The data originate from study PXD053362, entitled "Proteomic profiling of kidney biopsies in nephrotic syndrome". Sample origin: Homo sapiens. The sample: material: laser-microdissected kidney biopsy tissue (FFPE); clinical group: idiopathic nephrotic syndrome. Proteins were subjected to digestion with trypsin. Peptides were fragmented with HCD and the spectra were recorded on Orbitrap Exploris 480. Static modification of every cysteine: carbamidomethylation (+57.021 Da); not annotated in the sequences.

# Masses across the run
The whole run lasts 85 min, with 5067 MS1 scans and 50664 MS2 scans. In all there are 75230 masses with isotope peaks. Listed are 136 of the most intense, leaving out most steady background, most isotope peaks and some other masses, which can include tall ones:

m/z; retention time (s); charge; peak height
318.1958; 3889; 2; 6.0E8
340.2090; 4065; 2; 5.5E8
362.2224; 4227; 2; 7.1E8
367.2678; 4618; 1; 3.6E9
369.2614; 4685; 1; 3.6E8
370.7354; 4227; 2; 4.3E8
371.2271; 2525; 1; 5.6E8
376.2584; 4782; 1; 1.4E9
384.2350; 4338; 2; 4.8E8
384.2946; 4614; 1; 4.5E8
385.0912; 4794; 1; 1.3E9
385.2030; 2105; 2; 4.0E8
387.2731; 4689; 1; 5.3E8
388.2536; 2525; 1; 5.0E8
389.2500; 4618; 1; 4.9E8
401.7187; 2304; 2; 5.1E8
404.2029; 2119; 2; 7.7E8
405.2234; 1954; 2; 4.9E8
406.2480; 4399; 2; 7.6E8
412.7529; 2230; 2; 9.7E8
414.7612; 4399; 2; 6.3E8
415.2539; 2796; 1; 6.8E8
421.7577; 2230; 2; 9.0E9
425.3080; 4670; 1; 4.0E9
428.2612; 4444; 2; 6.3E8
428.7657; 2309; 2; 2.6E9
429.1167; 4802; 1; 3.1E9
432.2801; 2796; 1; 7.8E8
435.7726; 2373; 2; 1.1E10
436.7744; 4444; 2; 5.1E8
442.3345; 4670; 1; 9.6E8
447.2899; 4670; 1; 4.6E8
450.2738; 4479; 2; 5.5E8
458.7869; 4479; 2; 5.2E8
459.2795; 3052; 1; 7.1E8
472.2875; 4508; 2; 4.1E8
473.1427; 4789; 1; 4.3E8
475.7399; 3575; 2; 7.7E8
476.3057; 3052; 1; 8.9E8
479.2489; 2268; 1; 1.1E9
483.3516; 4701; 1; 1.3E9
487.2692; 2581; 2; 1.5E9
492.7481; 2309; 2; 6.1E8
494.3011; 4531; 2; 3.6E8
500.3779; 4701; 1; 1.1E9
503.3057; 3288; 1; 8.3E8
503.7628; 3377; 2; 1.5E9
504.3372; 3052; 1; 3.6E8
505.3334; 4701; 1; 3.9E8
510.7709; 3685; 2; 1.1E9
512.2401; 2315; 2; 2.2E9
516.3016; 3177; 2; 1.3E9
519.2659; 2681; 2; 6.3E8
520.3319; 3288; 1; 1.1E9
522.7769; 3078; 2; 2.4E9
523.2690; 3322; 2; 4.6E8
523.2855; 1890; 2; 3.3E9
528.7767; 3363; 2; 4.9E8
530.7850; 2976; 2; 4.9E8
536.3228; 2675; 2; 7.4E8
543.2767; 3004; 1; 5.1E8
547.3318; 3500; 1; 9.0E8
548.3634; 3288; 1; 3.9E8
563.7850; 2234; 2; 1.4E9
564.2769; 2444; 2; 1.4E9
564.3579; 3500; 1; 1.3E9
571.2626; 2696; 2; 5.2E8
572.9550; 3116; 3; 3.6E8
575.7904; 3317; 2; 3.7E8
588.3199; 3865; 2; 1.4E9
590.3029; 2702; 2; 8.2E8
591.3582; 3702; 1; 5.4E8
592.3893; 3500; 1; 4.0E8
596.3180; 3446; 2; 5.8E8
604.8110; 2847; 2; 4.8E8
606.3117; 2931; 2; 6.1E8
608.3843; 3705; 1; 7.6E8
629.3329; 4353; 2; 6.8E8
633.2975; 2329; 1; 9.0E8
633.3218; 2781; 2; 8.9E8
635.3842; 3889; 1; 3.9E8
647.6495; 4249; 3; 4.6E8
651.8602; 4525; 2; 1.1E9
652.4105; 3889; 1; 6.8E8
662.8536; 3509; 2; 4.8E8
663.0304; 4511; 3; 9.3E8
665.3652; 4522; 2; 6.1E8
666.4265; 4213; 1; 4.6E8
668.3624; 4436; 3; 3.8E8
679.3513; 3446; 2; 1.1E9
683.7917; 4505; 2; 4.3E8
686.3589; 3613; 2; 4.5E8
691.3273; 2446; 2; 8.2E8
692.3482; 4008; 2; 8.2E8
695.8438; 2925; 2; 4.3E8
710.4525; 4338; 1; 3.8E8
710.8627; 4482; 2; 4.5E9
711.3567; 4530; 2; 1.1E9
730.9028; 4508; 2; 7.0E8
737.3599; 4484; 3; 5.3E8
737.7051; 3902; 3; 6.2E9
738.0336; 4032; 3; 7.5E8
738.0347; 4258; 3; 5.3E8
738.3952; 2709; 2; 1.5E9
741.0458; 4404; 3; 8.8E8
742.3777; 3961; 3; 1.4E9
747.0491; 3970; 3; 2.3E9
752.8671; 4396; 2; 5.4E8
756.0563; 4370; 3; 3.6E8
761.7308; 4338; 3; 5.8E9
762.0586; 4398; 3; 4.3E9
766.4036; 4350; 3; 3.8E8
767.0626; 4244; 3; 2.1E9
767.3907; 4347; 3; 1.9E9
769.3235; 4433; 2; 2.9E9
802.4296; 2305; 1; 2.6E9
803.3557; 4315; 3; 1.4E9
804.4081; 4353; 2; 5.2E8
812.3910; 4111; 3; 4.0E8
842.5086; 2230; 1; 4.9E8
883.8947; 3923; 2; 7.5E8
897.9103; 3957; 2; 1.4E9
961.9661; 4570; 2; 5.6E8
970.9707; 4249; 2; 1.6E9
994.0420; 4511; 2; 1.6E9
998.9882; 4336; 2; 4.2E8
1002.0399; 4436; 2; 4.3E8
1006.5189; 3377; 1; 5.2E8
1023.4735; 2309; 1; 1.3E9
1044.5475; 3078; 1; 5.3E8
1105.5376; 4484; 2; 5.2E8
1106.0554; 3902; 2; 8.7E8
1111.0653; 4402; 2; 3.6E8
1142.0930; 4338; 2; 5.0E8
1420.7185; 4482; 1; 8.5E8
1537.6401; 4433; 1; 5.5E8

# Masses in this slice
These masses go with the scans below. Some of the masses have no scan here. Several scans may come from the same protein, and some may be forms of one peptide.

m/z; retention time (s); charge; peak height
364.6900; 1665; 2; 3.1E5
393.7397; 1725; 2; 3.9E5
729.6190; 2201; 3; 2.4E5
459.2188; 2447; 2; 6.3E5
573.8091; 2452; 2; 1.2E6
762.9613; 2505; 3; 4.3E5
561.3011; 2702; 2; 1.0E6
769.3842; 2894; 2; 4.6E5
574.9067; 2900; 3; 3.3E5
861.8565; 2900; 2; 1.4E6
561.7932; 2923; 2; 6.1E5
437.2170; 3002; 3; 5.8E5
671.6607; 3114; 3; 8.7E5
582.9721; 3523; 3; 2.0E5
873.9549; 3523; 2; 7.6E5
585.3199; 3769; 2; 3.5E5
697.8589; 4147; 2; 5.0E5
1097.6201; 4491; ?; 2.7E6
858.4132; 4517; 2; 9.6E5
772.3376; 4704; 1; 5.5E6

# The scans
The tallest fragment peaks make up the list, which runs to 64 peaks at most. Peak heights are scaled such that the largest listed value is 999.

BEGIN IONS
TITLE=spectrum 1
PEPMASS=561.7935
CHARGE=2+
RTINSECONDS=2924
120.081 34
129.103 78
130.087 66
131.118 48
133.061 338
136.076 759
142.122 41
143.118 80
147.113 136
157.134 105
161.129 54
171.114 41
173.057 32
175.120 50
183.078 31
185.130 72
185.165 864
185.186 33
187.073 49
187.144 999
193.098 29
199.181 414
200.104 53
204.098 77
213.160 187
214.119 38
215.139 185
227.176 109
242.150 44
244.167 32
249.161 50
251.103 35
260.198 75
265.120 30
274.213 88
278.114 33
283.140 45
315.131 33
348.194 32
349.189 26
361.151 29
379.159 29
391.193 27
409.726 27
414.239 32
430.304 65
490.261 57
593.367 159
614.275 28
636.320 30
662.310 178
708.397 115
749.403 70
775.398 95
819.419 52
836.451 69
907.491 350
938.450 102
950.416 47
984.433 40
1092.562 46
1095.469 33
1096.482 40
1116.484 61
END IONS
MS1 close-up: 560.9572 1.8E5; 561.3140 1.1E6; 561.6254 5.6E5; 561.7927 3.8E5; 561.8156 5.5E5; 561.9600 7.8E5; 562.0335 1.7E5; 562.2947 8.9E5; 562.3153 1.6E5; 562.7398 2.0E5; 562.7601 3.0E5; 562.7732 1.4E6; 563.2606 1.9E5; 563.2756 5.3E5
What each peak is: 175.120 is y(1) +R, 391.193 is y(3) +SE, 490.261 is y(4) +V, 662.310 is y(6) +GD, 775.398 is y(7) +L, 938.450 is y(8) +Y, 185.130 is b(2) +AL, 348.194 is b(3) +Y, 819.419 is b(8), 157.134 is a(2), 136.076 is imm. Y
Sequence: ALYLGDVSER
Certainty: probable

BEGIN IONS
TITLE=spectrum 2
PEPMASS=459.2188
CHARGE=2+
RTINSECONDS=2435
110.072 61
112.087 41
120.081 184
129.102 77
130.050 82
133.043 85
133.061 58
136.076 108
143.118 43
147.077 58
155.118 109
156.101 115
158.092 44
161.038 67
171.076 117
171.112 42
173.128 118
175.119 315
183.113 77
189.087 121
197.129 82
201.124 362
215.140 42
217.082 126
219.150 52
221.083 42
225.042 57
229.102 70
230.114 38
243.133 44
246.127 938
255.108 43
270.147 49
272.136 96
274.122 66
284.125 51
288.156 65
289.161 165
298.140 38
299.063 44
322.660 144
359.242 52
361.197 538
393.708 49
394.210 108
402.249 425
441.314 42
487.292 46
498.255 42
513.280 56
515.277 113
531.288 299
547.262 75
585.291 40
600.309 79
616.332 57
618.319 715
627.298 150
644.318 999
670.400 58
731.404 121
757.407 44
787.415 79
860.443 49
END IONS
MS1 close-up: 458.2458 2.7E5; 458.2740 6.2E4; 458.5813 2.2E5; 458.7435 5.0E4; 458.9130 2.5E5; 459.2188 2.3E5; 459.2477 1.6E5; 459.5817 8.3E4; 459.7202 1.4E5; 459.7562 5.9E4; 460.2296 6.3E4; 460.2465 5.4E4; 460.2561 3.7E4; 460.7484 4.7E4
What each peak is: 175.119 is y(1) +R, 361.197 is y(2) +W, 547.262 is y(4) +AD, 644.318 is y(5) +P, 322.660 is y(5)++, 757.407 is y(6) +I, 274.122 is b(2) +CI, 158.092 is y(1)-NH3, 627.298 is y(5)-NH3, 133.043 is a(1), 246.127 is a(2), 284.125 is int PAD, 112.087 is imm. R-NH3
Sequence: CIPADWR
Certainty: secure

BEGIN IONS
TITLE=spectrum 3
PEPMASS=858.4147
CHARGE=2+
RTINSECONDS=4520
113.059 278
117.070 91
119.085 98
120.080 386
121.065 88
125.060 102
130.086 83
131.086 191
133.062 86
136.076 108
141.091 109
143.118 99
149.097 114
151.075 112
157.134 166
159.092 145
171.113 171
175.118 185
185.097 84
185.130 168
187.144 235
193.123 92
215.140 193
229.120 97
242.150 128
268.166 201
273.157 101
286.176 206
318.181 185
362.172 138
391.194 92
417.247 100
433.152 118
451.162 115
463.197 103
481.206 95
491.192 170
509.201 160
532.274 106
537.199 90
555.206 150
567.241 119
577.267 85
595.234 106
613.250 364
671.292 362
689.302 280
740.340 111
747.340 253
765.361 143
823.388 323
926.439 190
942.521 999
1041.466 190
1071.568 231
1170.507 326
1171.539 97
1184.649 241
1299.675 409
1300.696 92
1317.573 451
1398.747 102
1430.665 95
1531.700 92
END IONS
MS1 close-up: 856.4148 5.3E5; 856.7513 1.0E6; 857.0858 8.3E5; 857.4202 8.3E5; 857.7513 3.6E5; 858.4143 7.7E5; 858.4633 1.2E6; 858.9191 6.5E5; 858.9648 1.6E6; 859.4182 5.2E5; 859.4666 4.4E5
What each peak is: 175.118 is y(1) +R, 391.194 is y(3) +TD, 577.267 is y(4) +W, 740.340 is y(5) +Y, 926.439 is y(7) +SV, 1041.466 is y(8) +D, 1170.507 is y(9) +E, 1317.573 is y(10) +F, 1430.665 is y(11) +L, 1531.700 is y(12) +T, 185.130 is b(2) +AL, 286.176 is b(3) +T, 268.166 is b(3)-H2O, 157.134 is a(2), 120.080 is imm. F, 136.076 is imm. Y, 159.092 is imm. W
Sequence: ALTLFEDSVYWTDR
Certainty: secure

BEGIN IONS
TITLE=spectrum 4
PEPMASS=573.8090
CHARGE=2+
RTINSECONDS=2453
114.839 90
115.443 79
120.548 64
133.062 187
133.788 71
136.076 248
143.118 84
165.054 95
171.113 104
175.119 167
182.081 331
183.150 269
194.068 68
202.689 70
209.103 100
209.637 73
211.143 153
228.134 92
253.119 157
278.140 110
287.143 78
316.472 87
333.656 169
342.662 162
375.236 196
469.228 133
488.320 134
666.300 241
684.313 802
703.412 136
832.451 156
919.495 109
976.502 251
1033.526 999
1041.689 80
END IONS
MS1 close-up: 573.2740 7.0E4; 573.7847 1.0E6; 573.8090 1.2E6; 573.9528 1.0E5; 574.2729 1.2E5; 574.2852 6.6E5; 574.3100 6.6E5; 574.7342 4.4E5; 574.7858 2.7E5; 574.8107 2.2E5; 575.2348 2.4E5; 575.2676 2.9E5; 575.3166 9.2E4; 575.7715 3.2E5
What each peak is: 175.119 is y(1) +R, 375.236 is y(3) +SL, 488.320 is y(4) +L, 703.412 is y(6) +NT, 832.451 is y(7) +E, 919.495 is y(8) +S, 976.502 is y(9) +G, 1033.526 is y(10) +G, 171.113 is b(2) +IG, 228.134 is b(3) +G, 143.118 is a(2)
Sequence: IGGSENTLSLR
Certainty: secure

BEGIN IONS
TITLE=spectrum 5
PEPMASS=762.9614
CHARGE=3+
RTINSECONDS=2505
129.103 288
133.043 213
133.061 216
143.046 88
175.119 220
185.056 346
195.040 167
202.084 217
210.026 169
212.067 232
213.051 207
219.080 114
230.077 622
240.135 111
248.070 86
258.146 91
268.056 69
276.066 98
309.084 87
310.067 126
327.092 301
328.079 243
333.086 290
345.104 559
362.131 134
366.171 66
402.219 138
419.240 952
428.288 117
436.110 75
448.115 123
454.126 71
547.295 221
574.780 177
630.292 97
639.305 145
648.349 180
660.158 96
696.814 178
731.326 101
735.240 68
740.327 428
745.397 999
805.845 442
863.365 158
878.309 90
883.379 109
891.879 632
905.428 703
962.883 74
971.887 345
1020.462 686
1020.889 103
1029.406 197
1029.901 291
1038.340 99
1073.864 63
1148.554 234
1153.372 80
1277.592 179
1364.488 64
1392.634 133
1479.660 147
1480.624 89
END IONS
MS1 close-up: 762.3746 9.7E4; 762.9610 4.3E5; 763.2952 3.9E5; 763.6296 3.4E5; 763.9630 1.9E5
What each peak is: 175.119 is y(1) +R, 419.240 is y(3) +PF, 547.295 is y(4) +Q, 648.349 is y(5) +T, 745.397 is y(6) +P, 905.428 is y(7) +C, 1020.462 is y(8) +D, 1148.554 is y(9) +K, 574.780 is y(9)++, 1277.592 is y(10) +E, 639.305 is y(10)++, 1392.634 is y(11) +D, 696.814 is y(11)++, 1479.660 is y(12) +S, 740.327 is y(12)++, 805.845 is y(13)++ +M, 863.365 is y(14)++ +D, 891.879 is y(15)++ +G, 971.887 is y(16)++ +C, 1029.406 is y(17)++ +D, 230.077 is b(2) +DN, 345.104 is b(3) +D, 402.219 is y(3)-NH3, 630.292 is y(10)-H2O++, 731.326 is y(12)-H2O++, 883.379 is y(15)-NH3++, 962.883 is y(16)-H2O++, 1020.889 is y(17)-NH3++, 212.067 is b(2)-H2O, 213.051 is b(2)-NH3, 327.092 is b(3)-H2O, 328.079 is b(3)-NH3, 660.158 is b(6)-NH3, 202.084 is a(2), 219.080 is int MS, 240.135 is int EK-H2O, 248.070 is int DC-CO, 258.146 is int EK, 276.066 is int DC, 333.086 is int DCG, 448.115 is int DCGD, 133.043 is imm. C(cam), 1029.901 is y(17)++ M+1
Sequence: DNDCGDMSDEKDCPTQPFR
Certainty: secure

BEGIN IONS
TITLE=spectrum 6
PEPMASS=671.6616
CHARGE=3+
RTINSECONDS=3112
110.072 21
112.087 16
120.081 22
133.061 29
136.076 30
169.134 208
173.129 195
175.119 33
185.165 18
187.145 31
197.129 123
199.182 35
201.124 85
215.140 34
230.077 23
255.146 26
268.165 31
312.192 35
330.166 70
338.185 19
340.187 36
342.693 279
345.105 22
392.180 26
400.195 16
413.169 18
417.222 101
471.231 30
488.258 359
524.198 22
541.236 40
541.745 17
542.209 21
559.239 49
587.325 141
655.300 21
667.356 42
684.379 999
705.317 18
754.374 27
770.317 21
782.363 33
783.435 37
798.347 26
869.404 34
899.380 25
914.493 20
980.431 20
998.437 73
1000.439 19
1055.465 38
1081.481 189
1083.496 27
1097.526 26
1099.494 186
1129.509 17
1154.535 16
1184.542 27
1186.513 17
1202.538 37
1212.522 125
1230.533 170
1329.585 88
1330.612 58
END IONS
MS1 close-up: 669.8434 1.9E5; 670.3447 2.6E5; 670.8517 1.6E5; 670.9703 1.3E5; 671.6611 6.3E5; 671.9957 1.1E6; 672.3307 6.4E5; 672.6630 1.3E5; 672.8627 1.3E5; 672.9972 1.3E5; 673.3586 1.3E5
What each peak is: 175.119 is y(1) +R, 417.222 is y(4) +GQG, 488.258 is y(5) +A, 587.325 is y(6) +V, 684.379 is y(7) +P, 342.693 is y(7)++, 914.493 is y(9) +MV, 201.124 is b(2) +SL, 330.166 is b(3) +E, 782.363 is b(7), 869.404 is b(8) +S, 998.437 is b(9) +E, 1099.494 is b(10) +T, 1230.533 is b(11) +M, 1329.585 is b(12) +V, 400.195 is y(4)-NH3, 471.231 is y(5)-NH3, 667.356 is y(7)-NH3, 980.431 is b(9)-H2O, 1081.481 is b(10)-H2O, 541.236 is b(10)-H2O++, 1212.522 is b(11)-H2O, 173.129 is a(2), 754.374 is a(7), 1202.538 is a(11), 169.134 is int VP-CO, 197.129 is int VP, 268.165 is int PVA, 110.072 is imm. H, 112.087 is imm. R-NH3
Sequence: SLELSDHSETMVPVAGQGR
Certainty: secure

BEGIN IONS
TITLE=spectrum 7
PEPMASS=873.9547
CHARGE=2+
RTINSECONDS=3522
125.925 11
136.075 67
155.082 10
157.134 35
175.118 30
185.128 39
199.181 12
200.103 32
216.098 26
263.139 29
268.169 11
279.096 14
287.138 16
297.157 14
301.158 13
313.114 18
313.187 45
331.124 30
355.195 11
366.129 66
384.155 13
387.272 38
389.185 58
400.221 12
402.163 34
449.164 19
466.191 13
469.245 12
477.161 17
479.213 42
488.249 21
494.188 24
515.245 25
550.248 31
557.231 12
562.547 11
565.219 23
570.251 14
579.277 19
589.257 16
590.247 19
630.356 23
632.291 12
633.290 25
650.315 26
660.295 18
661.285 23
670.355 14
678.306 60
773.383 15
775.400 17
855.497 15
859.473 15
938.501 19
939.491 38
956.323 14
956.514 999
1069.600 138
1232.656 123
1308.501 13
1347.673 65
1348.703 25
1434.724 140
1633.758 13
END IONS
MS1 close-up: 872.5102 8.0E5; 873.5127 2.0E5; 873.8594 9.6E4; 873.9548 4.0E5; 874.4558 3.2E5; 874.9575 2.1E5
What each peak is: 175.118 is y(1) +R, 387.272 is y(3) +VL, 630.356 is y(5) +QD, 859.473 is y(7) +TQ, 956.514 is y(8) +P, 1069.600 is y(9) +I, 1232.656 is y(10) +Y, 1347.673 is y(11) +D, 1434.724 is y(12) +S, 185.128 is b(2) +IA, 313.187 is b(3) +Q, 400.221 is b(4) +S, 515.245 is b(5) +D, 678.306 is b(6) +Y, 938.501 is y(8)-H2O, 939.491 is y(8)-NH3, 660.295 is b(6)-H2O, 661.285 is b(6)-NH3, 773.383 is b(7)-H2O, 157.134 is a(2), 650.315 is a(6), 200.103 is int AQ, 216.098 is int QS, 279.096 is int DY, 313.114 is int QSD-H2O, 331.124 is int QSD, 366.129 is int SDY, 402.163 is int AQSD, 479.213 is int SDYI, 494.188 is int QSDY, 570.251 is int PTQQD, 136.075 is imm. Y
Sequence: IAQSDYIPTQQDVLR
Certainty: secure

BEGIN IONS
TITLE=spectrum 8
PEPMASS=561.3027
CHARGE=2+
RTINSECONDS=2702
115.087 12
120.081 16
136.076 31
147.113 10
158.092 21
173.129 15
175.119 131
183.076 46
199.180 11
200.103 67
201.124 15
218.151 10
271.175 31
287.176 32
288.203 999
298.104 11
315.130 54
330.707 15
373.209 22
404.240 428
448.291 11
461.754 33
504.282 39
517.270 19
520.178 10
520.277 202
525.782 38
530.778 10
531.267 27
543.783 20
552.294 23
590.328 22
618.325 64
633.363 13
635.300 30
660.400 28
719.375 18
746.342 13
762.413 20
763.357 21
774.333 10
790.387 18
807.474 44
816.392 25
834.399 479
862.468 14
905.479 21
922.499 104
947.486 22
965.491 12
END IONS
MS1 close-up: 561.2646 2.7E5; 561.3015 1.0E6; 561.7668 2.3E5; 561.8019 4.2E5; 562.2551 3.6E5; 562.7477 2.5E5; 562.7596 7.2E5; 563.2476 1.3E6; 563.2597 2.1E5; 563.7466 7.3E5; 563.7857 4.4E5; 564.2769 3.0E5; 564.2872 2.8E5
What each peak is: none
Sequence: unassigned

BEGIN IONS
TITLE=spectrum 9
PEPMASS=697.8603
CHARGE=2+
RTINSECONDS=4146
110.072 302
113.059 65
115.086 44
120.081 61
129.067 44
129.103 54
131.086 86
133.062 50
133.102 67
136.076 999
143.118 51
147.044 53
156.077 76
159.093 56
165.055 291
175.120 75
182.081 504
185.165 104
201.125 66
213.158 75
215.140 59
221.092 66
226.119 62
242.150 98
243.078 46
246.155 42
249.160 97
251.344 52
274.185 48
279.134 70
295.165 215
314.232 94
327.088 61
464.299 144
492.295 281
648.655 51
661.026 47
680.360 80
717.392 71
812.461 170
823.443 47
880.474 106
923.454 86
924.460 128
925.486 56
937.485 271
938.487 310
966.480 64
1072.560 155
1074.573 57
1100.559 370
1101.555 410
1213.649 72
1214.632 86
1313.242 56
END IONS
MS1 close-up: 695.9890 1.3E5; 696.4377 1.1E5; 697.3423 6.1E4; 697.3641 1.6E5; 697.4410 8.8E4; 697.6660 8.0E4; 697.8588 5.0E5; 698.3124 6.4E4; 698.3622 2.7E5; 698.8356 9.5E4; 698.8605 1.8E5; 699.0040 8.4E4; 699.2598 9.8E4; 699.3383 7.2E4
What each peak is: 182.081 is y(1) +Y, 295.165 is y(2) +L, 242.150 is b(3) +GLA, 492.295 is b(5) +LH, 717.392 is b(7) +PQ, 880.474 is b(8) +Y, 937.485 is b(9) +G, 1100.559 is b(10) +Y, 1213.649 is b(11) +L, 143.118 is a(2), 464.299 is a(5), 1072.560 is a(10), 221.092 is int YG, 226.119 is int PQ, 110.072 is imm. H, 136.076 is imm. Y, 938.487 is b(9) M+1, 1101.555 is b(10) M+1
Sequence: GLALHPQYGYLY
Certainty: secure

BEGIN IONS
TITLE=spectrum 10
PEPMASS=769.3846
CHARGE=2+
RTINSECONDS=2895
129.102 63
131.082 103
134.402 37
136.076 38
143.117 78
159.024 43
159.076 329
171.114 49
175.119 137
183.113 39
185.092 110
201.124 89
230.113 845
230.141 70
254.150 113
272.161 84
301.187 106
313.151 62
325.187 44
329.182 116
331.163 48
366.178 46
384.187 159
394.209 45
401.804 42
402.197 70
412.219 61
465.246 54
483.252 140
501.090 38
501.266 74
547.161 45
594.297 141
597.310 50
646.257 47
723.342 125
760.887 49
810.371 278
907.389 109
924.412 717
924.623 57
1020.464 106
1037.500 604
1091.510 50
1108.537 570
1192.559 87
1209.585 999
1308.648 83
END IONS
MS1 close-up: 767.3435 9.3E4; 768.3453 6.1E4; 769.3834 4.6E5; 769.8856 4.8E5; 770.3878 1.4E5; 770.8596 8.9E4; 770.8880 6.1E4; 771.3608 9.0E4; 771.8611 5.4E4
What each peak is: 175.119 is y(1) +R, 594.297 is y(5), 723.342 is y(6) +E, 810.371 is y(7) +S, 924.412 is y(8) +N, 1037.500 is y(9) +L, 1108.537 is y(10) +A, 1209.585 is y(11) +T, 1308.648 is y(12) +V, 159.076 is b(2) +SA, 230.113 is b(3) +A, 329.182 is b(4) +V, 501.266 is b(6) +TA, 907.389 is y(8)-NH3, 1020.464 is y(9)-NH3, 1091.510 is y(10)-NH3, 1192.559 is y(11)-NH3, 412.219 is b(5)-H2O, 483.252 is b(6)-H2O, 131.082 is a(2), 301.187 is a(4), 143.117 is int AV-CO, 171.114 is int AV, 183.113 is int VT-H2O, 201.124 is int VT, 254.150 is int AVT-H2O, 272.161 is int AVT
Sequence: SAAVTALNSESNFAR
Certainty: secure

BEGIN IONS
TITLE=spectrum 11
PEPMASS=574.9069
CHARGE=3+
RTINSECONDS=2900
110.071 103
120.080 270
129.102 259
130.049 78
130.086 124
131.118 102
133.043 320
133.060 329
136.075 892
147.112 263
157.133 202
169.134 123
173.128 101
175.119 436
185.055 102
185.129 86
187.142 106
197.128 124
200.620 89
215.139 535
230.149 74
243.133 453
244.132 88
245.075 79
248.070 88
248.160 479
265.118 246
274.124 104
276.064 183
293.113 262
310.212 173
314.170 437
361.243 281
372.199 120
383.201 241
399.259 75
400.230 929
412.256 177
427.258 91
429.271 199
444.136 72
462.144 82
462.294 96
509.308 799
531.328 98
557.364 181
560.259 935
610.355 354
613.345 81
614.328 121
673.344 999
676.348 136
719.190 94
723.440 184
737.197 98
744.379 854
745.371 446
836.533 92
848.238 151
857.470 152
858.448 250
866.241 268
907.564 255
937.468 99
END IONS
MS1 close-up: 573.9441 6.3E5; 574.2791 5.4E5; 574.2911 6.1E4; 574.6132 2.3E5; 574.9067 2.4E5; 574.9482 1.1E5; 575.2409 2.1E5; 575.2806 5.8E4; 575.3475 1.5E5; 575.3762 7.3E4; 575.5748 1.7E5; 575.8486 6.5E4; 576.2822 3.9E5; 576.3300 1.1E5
What each peak is: 175.119 is y(1) +R, 400.230 is y(3) +PQ, 200.620 is y(3)++, 560.259 is y(4) +C, 673.344 is y(5) +L, 744.379 is y(6) +A, 857.470 is y(7) +L, 276.064 is b(2) +DC, 737.197 is b(7), 866.241 is b(8) +E, 383.201 is y(3)-NH3, 719.190 is b(7)-H2O, 848.238 is b(8)-H2O, 248.070 is a(2), 133.043 is imm. C(cam)
Sequence: DCSDGSDELALCPQR
Certainty: secure
Apparently also in the isolation window: LEAIITPPPAK [z=2] - 147.112 is y(1), 243.133 is b(2), 314.170 is b(3), 412.256 is y(4), 509.308 is y(5), 610.355 is y(6), 723.440 is y(7), 907.564 is y(9)

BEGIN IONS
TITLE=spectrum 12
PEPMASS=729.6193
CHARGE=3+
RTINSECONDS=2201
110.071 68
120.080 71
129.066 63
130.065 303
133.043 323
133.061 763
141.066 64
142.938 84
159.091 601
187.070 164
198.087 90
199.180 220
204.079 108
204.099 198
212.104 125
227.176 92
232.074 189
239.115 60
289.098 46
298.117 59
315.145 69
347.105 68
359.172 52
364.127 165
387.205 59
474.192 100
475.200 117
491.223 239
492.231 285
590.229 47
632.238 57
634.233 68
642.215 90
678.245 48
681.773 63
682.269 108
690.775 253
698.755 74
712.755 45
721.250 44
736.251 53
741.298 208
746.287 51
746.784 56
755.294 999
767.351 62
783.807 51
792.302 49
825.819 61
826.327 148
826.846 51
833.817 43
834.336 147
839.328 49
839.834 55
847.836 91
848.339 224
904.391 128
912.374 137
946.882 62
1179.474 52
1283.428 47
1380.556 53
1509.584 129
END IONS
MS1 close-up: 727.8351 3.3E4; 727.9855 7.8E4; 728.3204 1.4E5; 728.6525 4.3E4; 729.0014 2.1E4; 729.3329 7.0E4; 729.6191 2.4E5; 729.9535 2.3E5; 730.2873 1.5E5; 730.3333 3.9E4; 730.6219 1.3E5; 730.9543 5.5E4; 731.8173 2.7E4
What each peak is: 133.061 is y(1) +N, 204.099 is y(2) +A, 364.127 is y(3) +C, 1283.428 is y(10), 227.176 is b(2) +LL, 387.205 is b(3) +C, 767.351 is b(6) +ENH, 904.391 is b(7) +H, 1179.474 is b(9) +CD, 590.229 is b(9)++, 1380.556 is b(11) +SN, 690.775 is b(11)++, 1509.584 is b(12) +E, 755.294 is b(12)++, 848.339 is b(13)++ +W, 912.374 is b(14)++ +Q, 187.070 is y(2)-NH3, 347.105 is y(3)-NH3, 681.773 is b(11)-H2O++, 682.269 is b(11)-NH3++, 746.287 is b(12)-H2O++, 746.784 is b(12)-NH3++, 839.328 is b(13)-H2O++, 839.834 is b(13)-NH3++, 199.180 is a(2), 204.079 is int CA-CO, 232.074 is int CA, 289.098 is int QC, 315.145 is int WQ, 110.071 is imm. H, 133.043 is imm. C(cam), 159.091 is imm. W
Sequence: LLCENHHCDSNEWQCAN
Certainty: secure

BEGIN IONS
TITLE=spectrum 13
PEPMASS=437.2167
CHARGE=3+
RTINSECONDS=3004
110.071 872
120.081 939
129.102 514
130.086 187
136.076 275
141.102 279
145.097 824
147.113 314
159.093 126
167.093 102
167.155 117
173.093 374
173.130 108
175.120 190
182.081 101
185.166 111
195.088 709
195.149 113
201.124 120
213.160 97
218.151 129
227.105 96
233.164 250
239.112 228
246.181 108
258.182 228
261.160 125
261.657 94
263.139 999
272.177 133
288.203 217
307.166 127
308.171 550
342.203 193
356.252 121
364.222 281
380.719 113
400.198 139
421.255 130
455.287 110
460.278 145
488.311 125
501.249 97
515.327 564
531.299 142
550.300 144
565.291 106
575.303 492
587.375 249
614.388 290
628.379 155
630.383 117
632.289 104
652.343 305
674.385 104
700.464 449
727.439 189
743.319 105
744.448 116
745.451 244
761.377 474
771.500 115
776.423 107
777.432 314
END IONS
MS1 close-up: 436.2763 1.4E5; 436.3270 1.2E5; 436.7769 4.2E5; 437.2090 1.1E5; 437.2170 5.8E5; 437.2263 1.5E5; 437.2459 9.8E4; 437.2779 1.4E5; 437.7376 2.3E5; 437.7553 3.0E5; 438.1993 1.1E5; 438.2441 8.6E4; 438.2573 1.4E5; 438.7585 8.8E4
What each peak is: 263.139 is y(2) +PF, 400.198 is y(3) +H, 501.249 is y(4) +T, 632.289 is y(5) +M, 308.171 is b(3) +LGH, 421.255 is b(4) +I, 550.300 is b(5) +E, 743.319 is y(6)-NH3, 110.071 is imm. H, 120.081 is imm. F
Sequence: LGHIEQMTHPF
Certainty: secure

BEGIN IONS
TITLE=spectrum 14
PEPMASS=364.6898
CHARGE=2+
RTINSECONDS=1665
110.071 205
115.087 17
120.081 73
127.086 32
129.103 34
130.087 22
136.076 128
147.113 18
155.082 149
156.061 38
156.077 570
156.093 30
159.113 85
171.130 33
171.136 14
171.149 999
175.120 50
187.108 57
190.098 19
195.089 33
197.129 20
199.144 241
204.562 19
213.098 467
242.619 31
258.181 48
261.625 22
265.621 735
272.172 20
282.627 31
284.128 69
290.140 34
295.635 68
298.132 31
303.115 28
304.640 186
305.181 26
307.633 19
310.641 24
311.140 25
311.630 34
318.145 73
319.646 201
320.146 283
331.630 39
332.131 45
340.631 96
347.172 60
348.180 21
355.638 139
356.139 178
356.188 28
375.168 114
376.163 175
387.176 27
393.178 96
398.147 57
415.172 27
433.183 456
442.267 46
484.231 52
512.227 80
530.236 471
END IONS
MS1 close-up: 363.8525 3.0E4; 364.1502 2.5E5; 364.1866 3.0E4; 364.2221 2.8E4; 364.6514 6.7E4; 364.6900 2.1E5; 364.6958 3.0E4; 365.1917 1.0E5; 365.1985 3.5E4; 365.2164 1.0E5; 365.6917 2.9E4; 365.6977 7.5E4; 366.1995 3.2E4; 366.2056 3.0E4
What each peak is: 156.077 is y(1) +H, 213.098 is y(2) +G, 376.163 is y(3) +Y, 433.183 is y(4) +G, 530.236 is y(5) +P, 265.621 is y(5)++, 199.144 is b(2) +VV, 195.089 is y(2)-H2O, 415.172 is y(4)-H2O, 171.149 is a(2), 127.086 is int PG-CO, 155.082 is int PG, 197.129 is int VP, 318.145 is int PGY, 375.168 is int PGYG, 110.071 is imm. H, 136.076 is imm. Y
Sequence: VVPGYGH
Certainty: secure

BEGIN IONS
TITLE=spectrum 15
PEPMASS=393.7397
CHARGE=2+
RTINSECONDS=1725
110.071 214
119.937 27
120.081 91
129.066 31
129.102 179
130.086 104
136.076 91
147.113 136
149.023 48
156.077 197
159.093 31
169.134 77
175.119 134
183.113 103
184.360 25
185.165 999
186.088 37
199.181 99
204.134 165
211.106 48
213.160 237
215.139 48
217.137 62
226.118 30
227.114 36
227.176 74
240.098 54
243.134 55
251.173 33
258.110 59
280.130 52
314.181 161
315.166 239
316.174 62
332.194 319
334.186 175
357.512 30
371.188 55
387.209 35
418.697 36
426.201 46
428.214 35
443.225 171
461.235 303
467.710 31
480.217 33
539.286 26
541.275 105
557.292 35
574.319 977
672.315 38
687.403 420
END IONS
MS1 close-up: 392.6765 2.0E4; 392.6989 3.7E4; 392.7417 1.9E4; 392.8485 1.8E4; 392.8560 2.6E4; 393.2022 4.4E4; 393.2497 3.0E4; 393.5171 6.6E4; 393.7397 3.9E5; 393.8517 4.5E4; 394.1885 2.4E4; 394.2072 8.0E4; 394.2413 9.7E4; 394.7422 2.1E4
What each peak is: 147.113 is y(1) +K, 204.134 is y(2) +G, 332.194 is y(3) +Q, 461.235 is y(4) +E, 574.319 is y(5) +L, 687.403 is y(6) +L, 213.160 is b(2) +VL, 129.102 is y(1)-H2O, 130.086 is y(1)-NH3, 314.181 is y(3)-H2O, 315.166 is y(3)-NH3, 443.225 is y(4)-H2O, 557.292 is y(5)-NH3, 185.165 is a(2), 186.088 is int QG, 199.181 is int LL-CO, 215.139 is int LE-CO, 227.176 is int LL, 240.098 is int EQ-H2O, 243.134 is int LE, 258.110 is int EQ, 428.214 is int LEQG
Sequence: VLLEQGK
Certainty: secure

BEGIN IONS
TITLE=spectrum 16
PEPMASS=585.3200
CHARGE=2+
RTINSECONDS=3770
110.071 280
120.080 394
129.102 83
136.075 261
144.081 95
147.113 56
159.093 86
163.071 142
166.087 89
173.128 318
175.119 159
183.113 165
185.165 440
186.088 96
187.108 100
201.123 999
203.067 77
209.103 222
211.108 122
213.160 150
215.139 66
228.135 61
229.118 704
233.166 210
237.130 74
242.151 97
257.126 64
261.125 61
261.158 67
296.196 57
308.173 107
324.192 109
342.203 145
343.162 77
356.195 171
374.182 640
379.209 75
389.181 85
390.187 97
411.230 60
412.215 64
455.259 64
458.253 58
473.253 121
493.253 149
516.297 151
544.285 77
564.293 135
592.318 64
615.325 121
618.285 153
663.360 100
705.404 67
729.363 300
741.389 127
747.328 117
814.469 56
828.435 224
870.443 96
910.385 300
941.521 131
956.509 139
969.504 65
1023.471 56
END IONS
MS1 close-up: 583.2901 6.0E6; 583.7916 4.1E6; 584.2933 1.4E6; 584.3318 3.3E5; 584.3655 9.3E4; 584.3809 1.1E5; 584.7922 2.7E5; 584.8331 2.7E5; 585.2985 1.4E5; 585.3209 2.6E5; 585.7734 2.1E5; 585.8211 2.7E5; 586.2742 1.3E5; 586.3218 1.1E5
What each peak is: 166.087 is y(1) +F, 374.182 is y(3) +HA, 473.253 is y(4) +V, 544.285 is y(5) +A, 615.325 is y(6) +A, 729.363 is y(7) +N, 828.435 is y(8) +V, 941.521 is y(9) +I, 229.118 is b(2) +EV, 342.203 is b(3) +I, 211.108 is b(2)-H2O, 324.192 is b(3)-H2O, 458.253 is b(9)-H2O++, 201.123 is a(2), 185.165 is int VI-CO, 186.088 is int NA, 209.103 is int HA, 213.160 is int VI, 242.151 is int AAV, 257.126 is int NAA, 308.173 is int AVH, 356.195 is int VNAA, 379.209 is int AAVH, 110.071 is imm. H, 120.080 is imm. F
Sequence: EVIVNAAVHAF
Certainty: secure

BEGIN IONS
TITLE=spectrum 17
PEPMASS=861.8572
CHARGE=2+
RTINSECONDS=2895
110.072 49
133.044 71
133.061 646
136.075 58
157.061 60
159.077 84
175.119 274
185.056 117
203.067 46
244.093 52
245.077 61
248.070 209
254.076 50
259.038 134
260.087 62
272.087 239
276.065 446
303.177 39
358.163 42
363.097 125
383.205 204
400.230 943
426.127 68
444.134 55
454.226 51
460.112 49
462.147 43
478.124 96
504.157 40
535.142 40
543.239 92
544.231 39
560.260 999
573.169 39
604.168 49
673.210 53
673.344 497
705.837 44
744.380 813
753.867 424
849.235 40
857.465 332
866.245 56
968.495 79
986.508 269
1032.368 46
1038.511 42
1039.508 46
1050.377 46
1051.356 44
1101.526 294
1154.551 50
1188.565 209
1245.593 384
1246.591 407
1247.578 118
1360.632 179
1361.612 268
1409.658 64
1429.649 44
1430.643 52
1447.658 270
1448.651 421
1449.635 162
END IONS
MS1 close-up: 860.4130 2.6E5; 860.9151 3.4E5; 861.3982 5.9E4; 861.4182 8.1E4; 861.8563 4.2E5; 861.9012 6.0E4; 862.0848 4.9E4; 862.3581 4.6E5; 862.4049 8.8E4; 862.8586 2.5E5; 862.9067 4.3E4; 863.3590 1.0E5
The same neutral mass as scan 11, at another charge and at about the same time. Recurring here: scan 11's b(2), b(8), y(1), y(3), y(4), y(5), y(6) and y(7).
What each peak is: 175.119 is y(1) +R, 303.177 is y(2) +Q, 400.230 is y(3) +P, 560.260 is y(4) +C, 673.344 is y(5) +L, 744.380 is y(6) +A, 857.465 is y(7) +L, 986.508 is y(8) +E, 1101.526 is y(9) +D, 1188.565 is y(10) +S, 1245.593 is y(11) +G, 1447.658 is y(13) +SD, 276.065 is b(2) +DC, 363.097 is b(3) +S, 478.124 is b(4) +D, 535.142 is b(5) +G, 866.245 is b(8) +SDE, 1050.377 is b(10) +LA, 383.205 is y(3)-NH3, 543.239 is y(4)-NH3, 968.495 is y(8)-H2O, 1429.649 is y(13)-H2O, 460.112 is b(4)-H2O, 604.168 is b(6)-H2O, 248.070 is a(2), 185.056 is int SD-H2O, 203.067 is int SD, 245.077 is int DE, 260.087 is int SDG, 358.163 is int DEL, 133.044 is imm. C(cam), 1246.591 is y(11) M+1, 1430.643 is y(13)-H2O M+1, 1448.651 is y(13) M+1
Sequence: DCSDGSDELALCPQR
Certainty: secure

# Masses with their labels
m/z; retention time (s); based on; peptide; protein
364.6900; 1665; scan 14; VVPGYGH; CS
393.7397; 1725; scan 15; VLLEQGK; CS
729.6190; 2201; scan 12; LLCENHHCDSNEWQCAN; LRP2
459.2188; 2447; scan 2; CIPADWR; LRP2
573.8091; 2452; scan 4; IGGSENTLSLR; OGDHL
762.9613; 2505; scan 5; DNDCGDMSDEKDCPTQPFR; LRP2
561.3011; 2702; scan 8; no label; -
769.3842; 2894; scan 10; SAAVTALNSESNFAR; CS
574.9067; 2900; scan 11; DCSDGSDELALCPQR; LRP2
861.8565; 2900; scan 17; DCSDGSDELALCPQR; LRP2
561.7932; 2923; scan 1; ALYLGDVSER; COPA
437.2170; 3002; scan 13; LGHIEQMTHPF; LRP2
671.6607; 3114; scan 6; SLELSDHSETMVPVAGQGR; LRP2
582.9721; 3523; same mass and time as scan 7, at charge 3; IAQSDYIPTQQDVLR; GNAI2
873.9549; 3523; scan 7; IAQSDYIPTQQDVLR; GNAI2
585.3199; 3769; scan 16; EVIVNAAVHAF; LRP2
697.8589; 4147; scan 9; GLALHPQYGYLY; LRP2
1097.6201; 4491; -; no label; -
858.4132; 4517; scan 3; ALTLFEDSVYWTDR; LRP2
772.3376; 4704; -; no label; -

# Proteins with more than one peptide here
- Scans 2, 3, 5, 6, 9, 11, 12, 13, 16 and 17: 9 peptides of Low-density lipoprotein receptor-related protein 2 (LRP2, P98164). These scans cover residues 40-46, 907-917, 1293-1311, 1647-1660, 2077-2095, 2586-2596, 3325-3336, 3537-3551 and 3587-3603 of its 4655 residues.
- Scans 10, 14 and 15: 3 peptides of Citrate synthase, mitochondrial (CS, O75390). These scans cover residues 169-183, 341-347 and 387-393 of its 466 residues.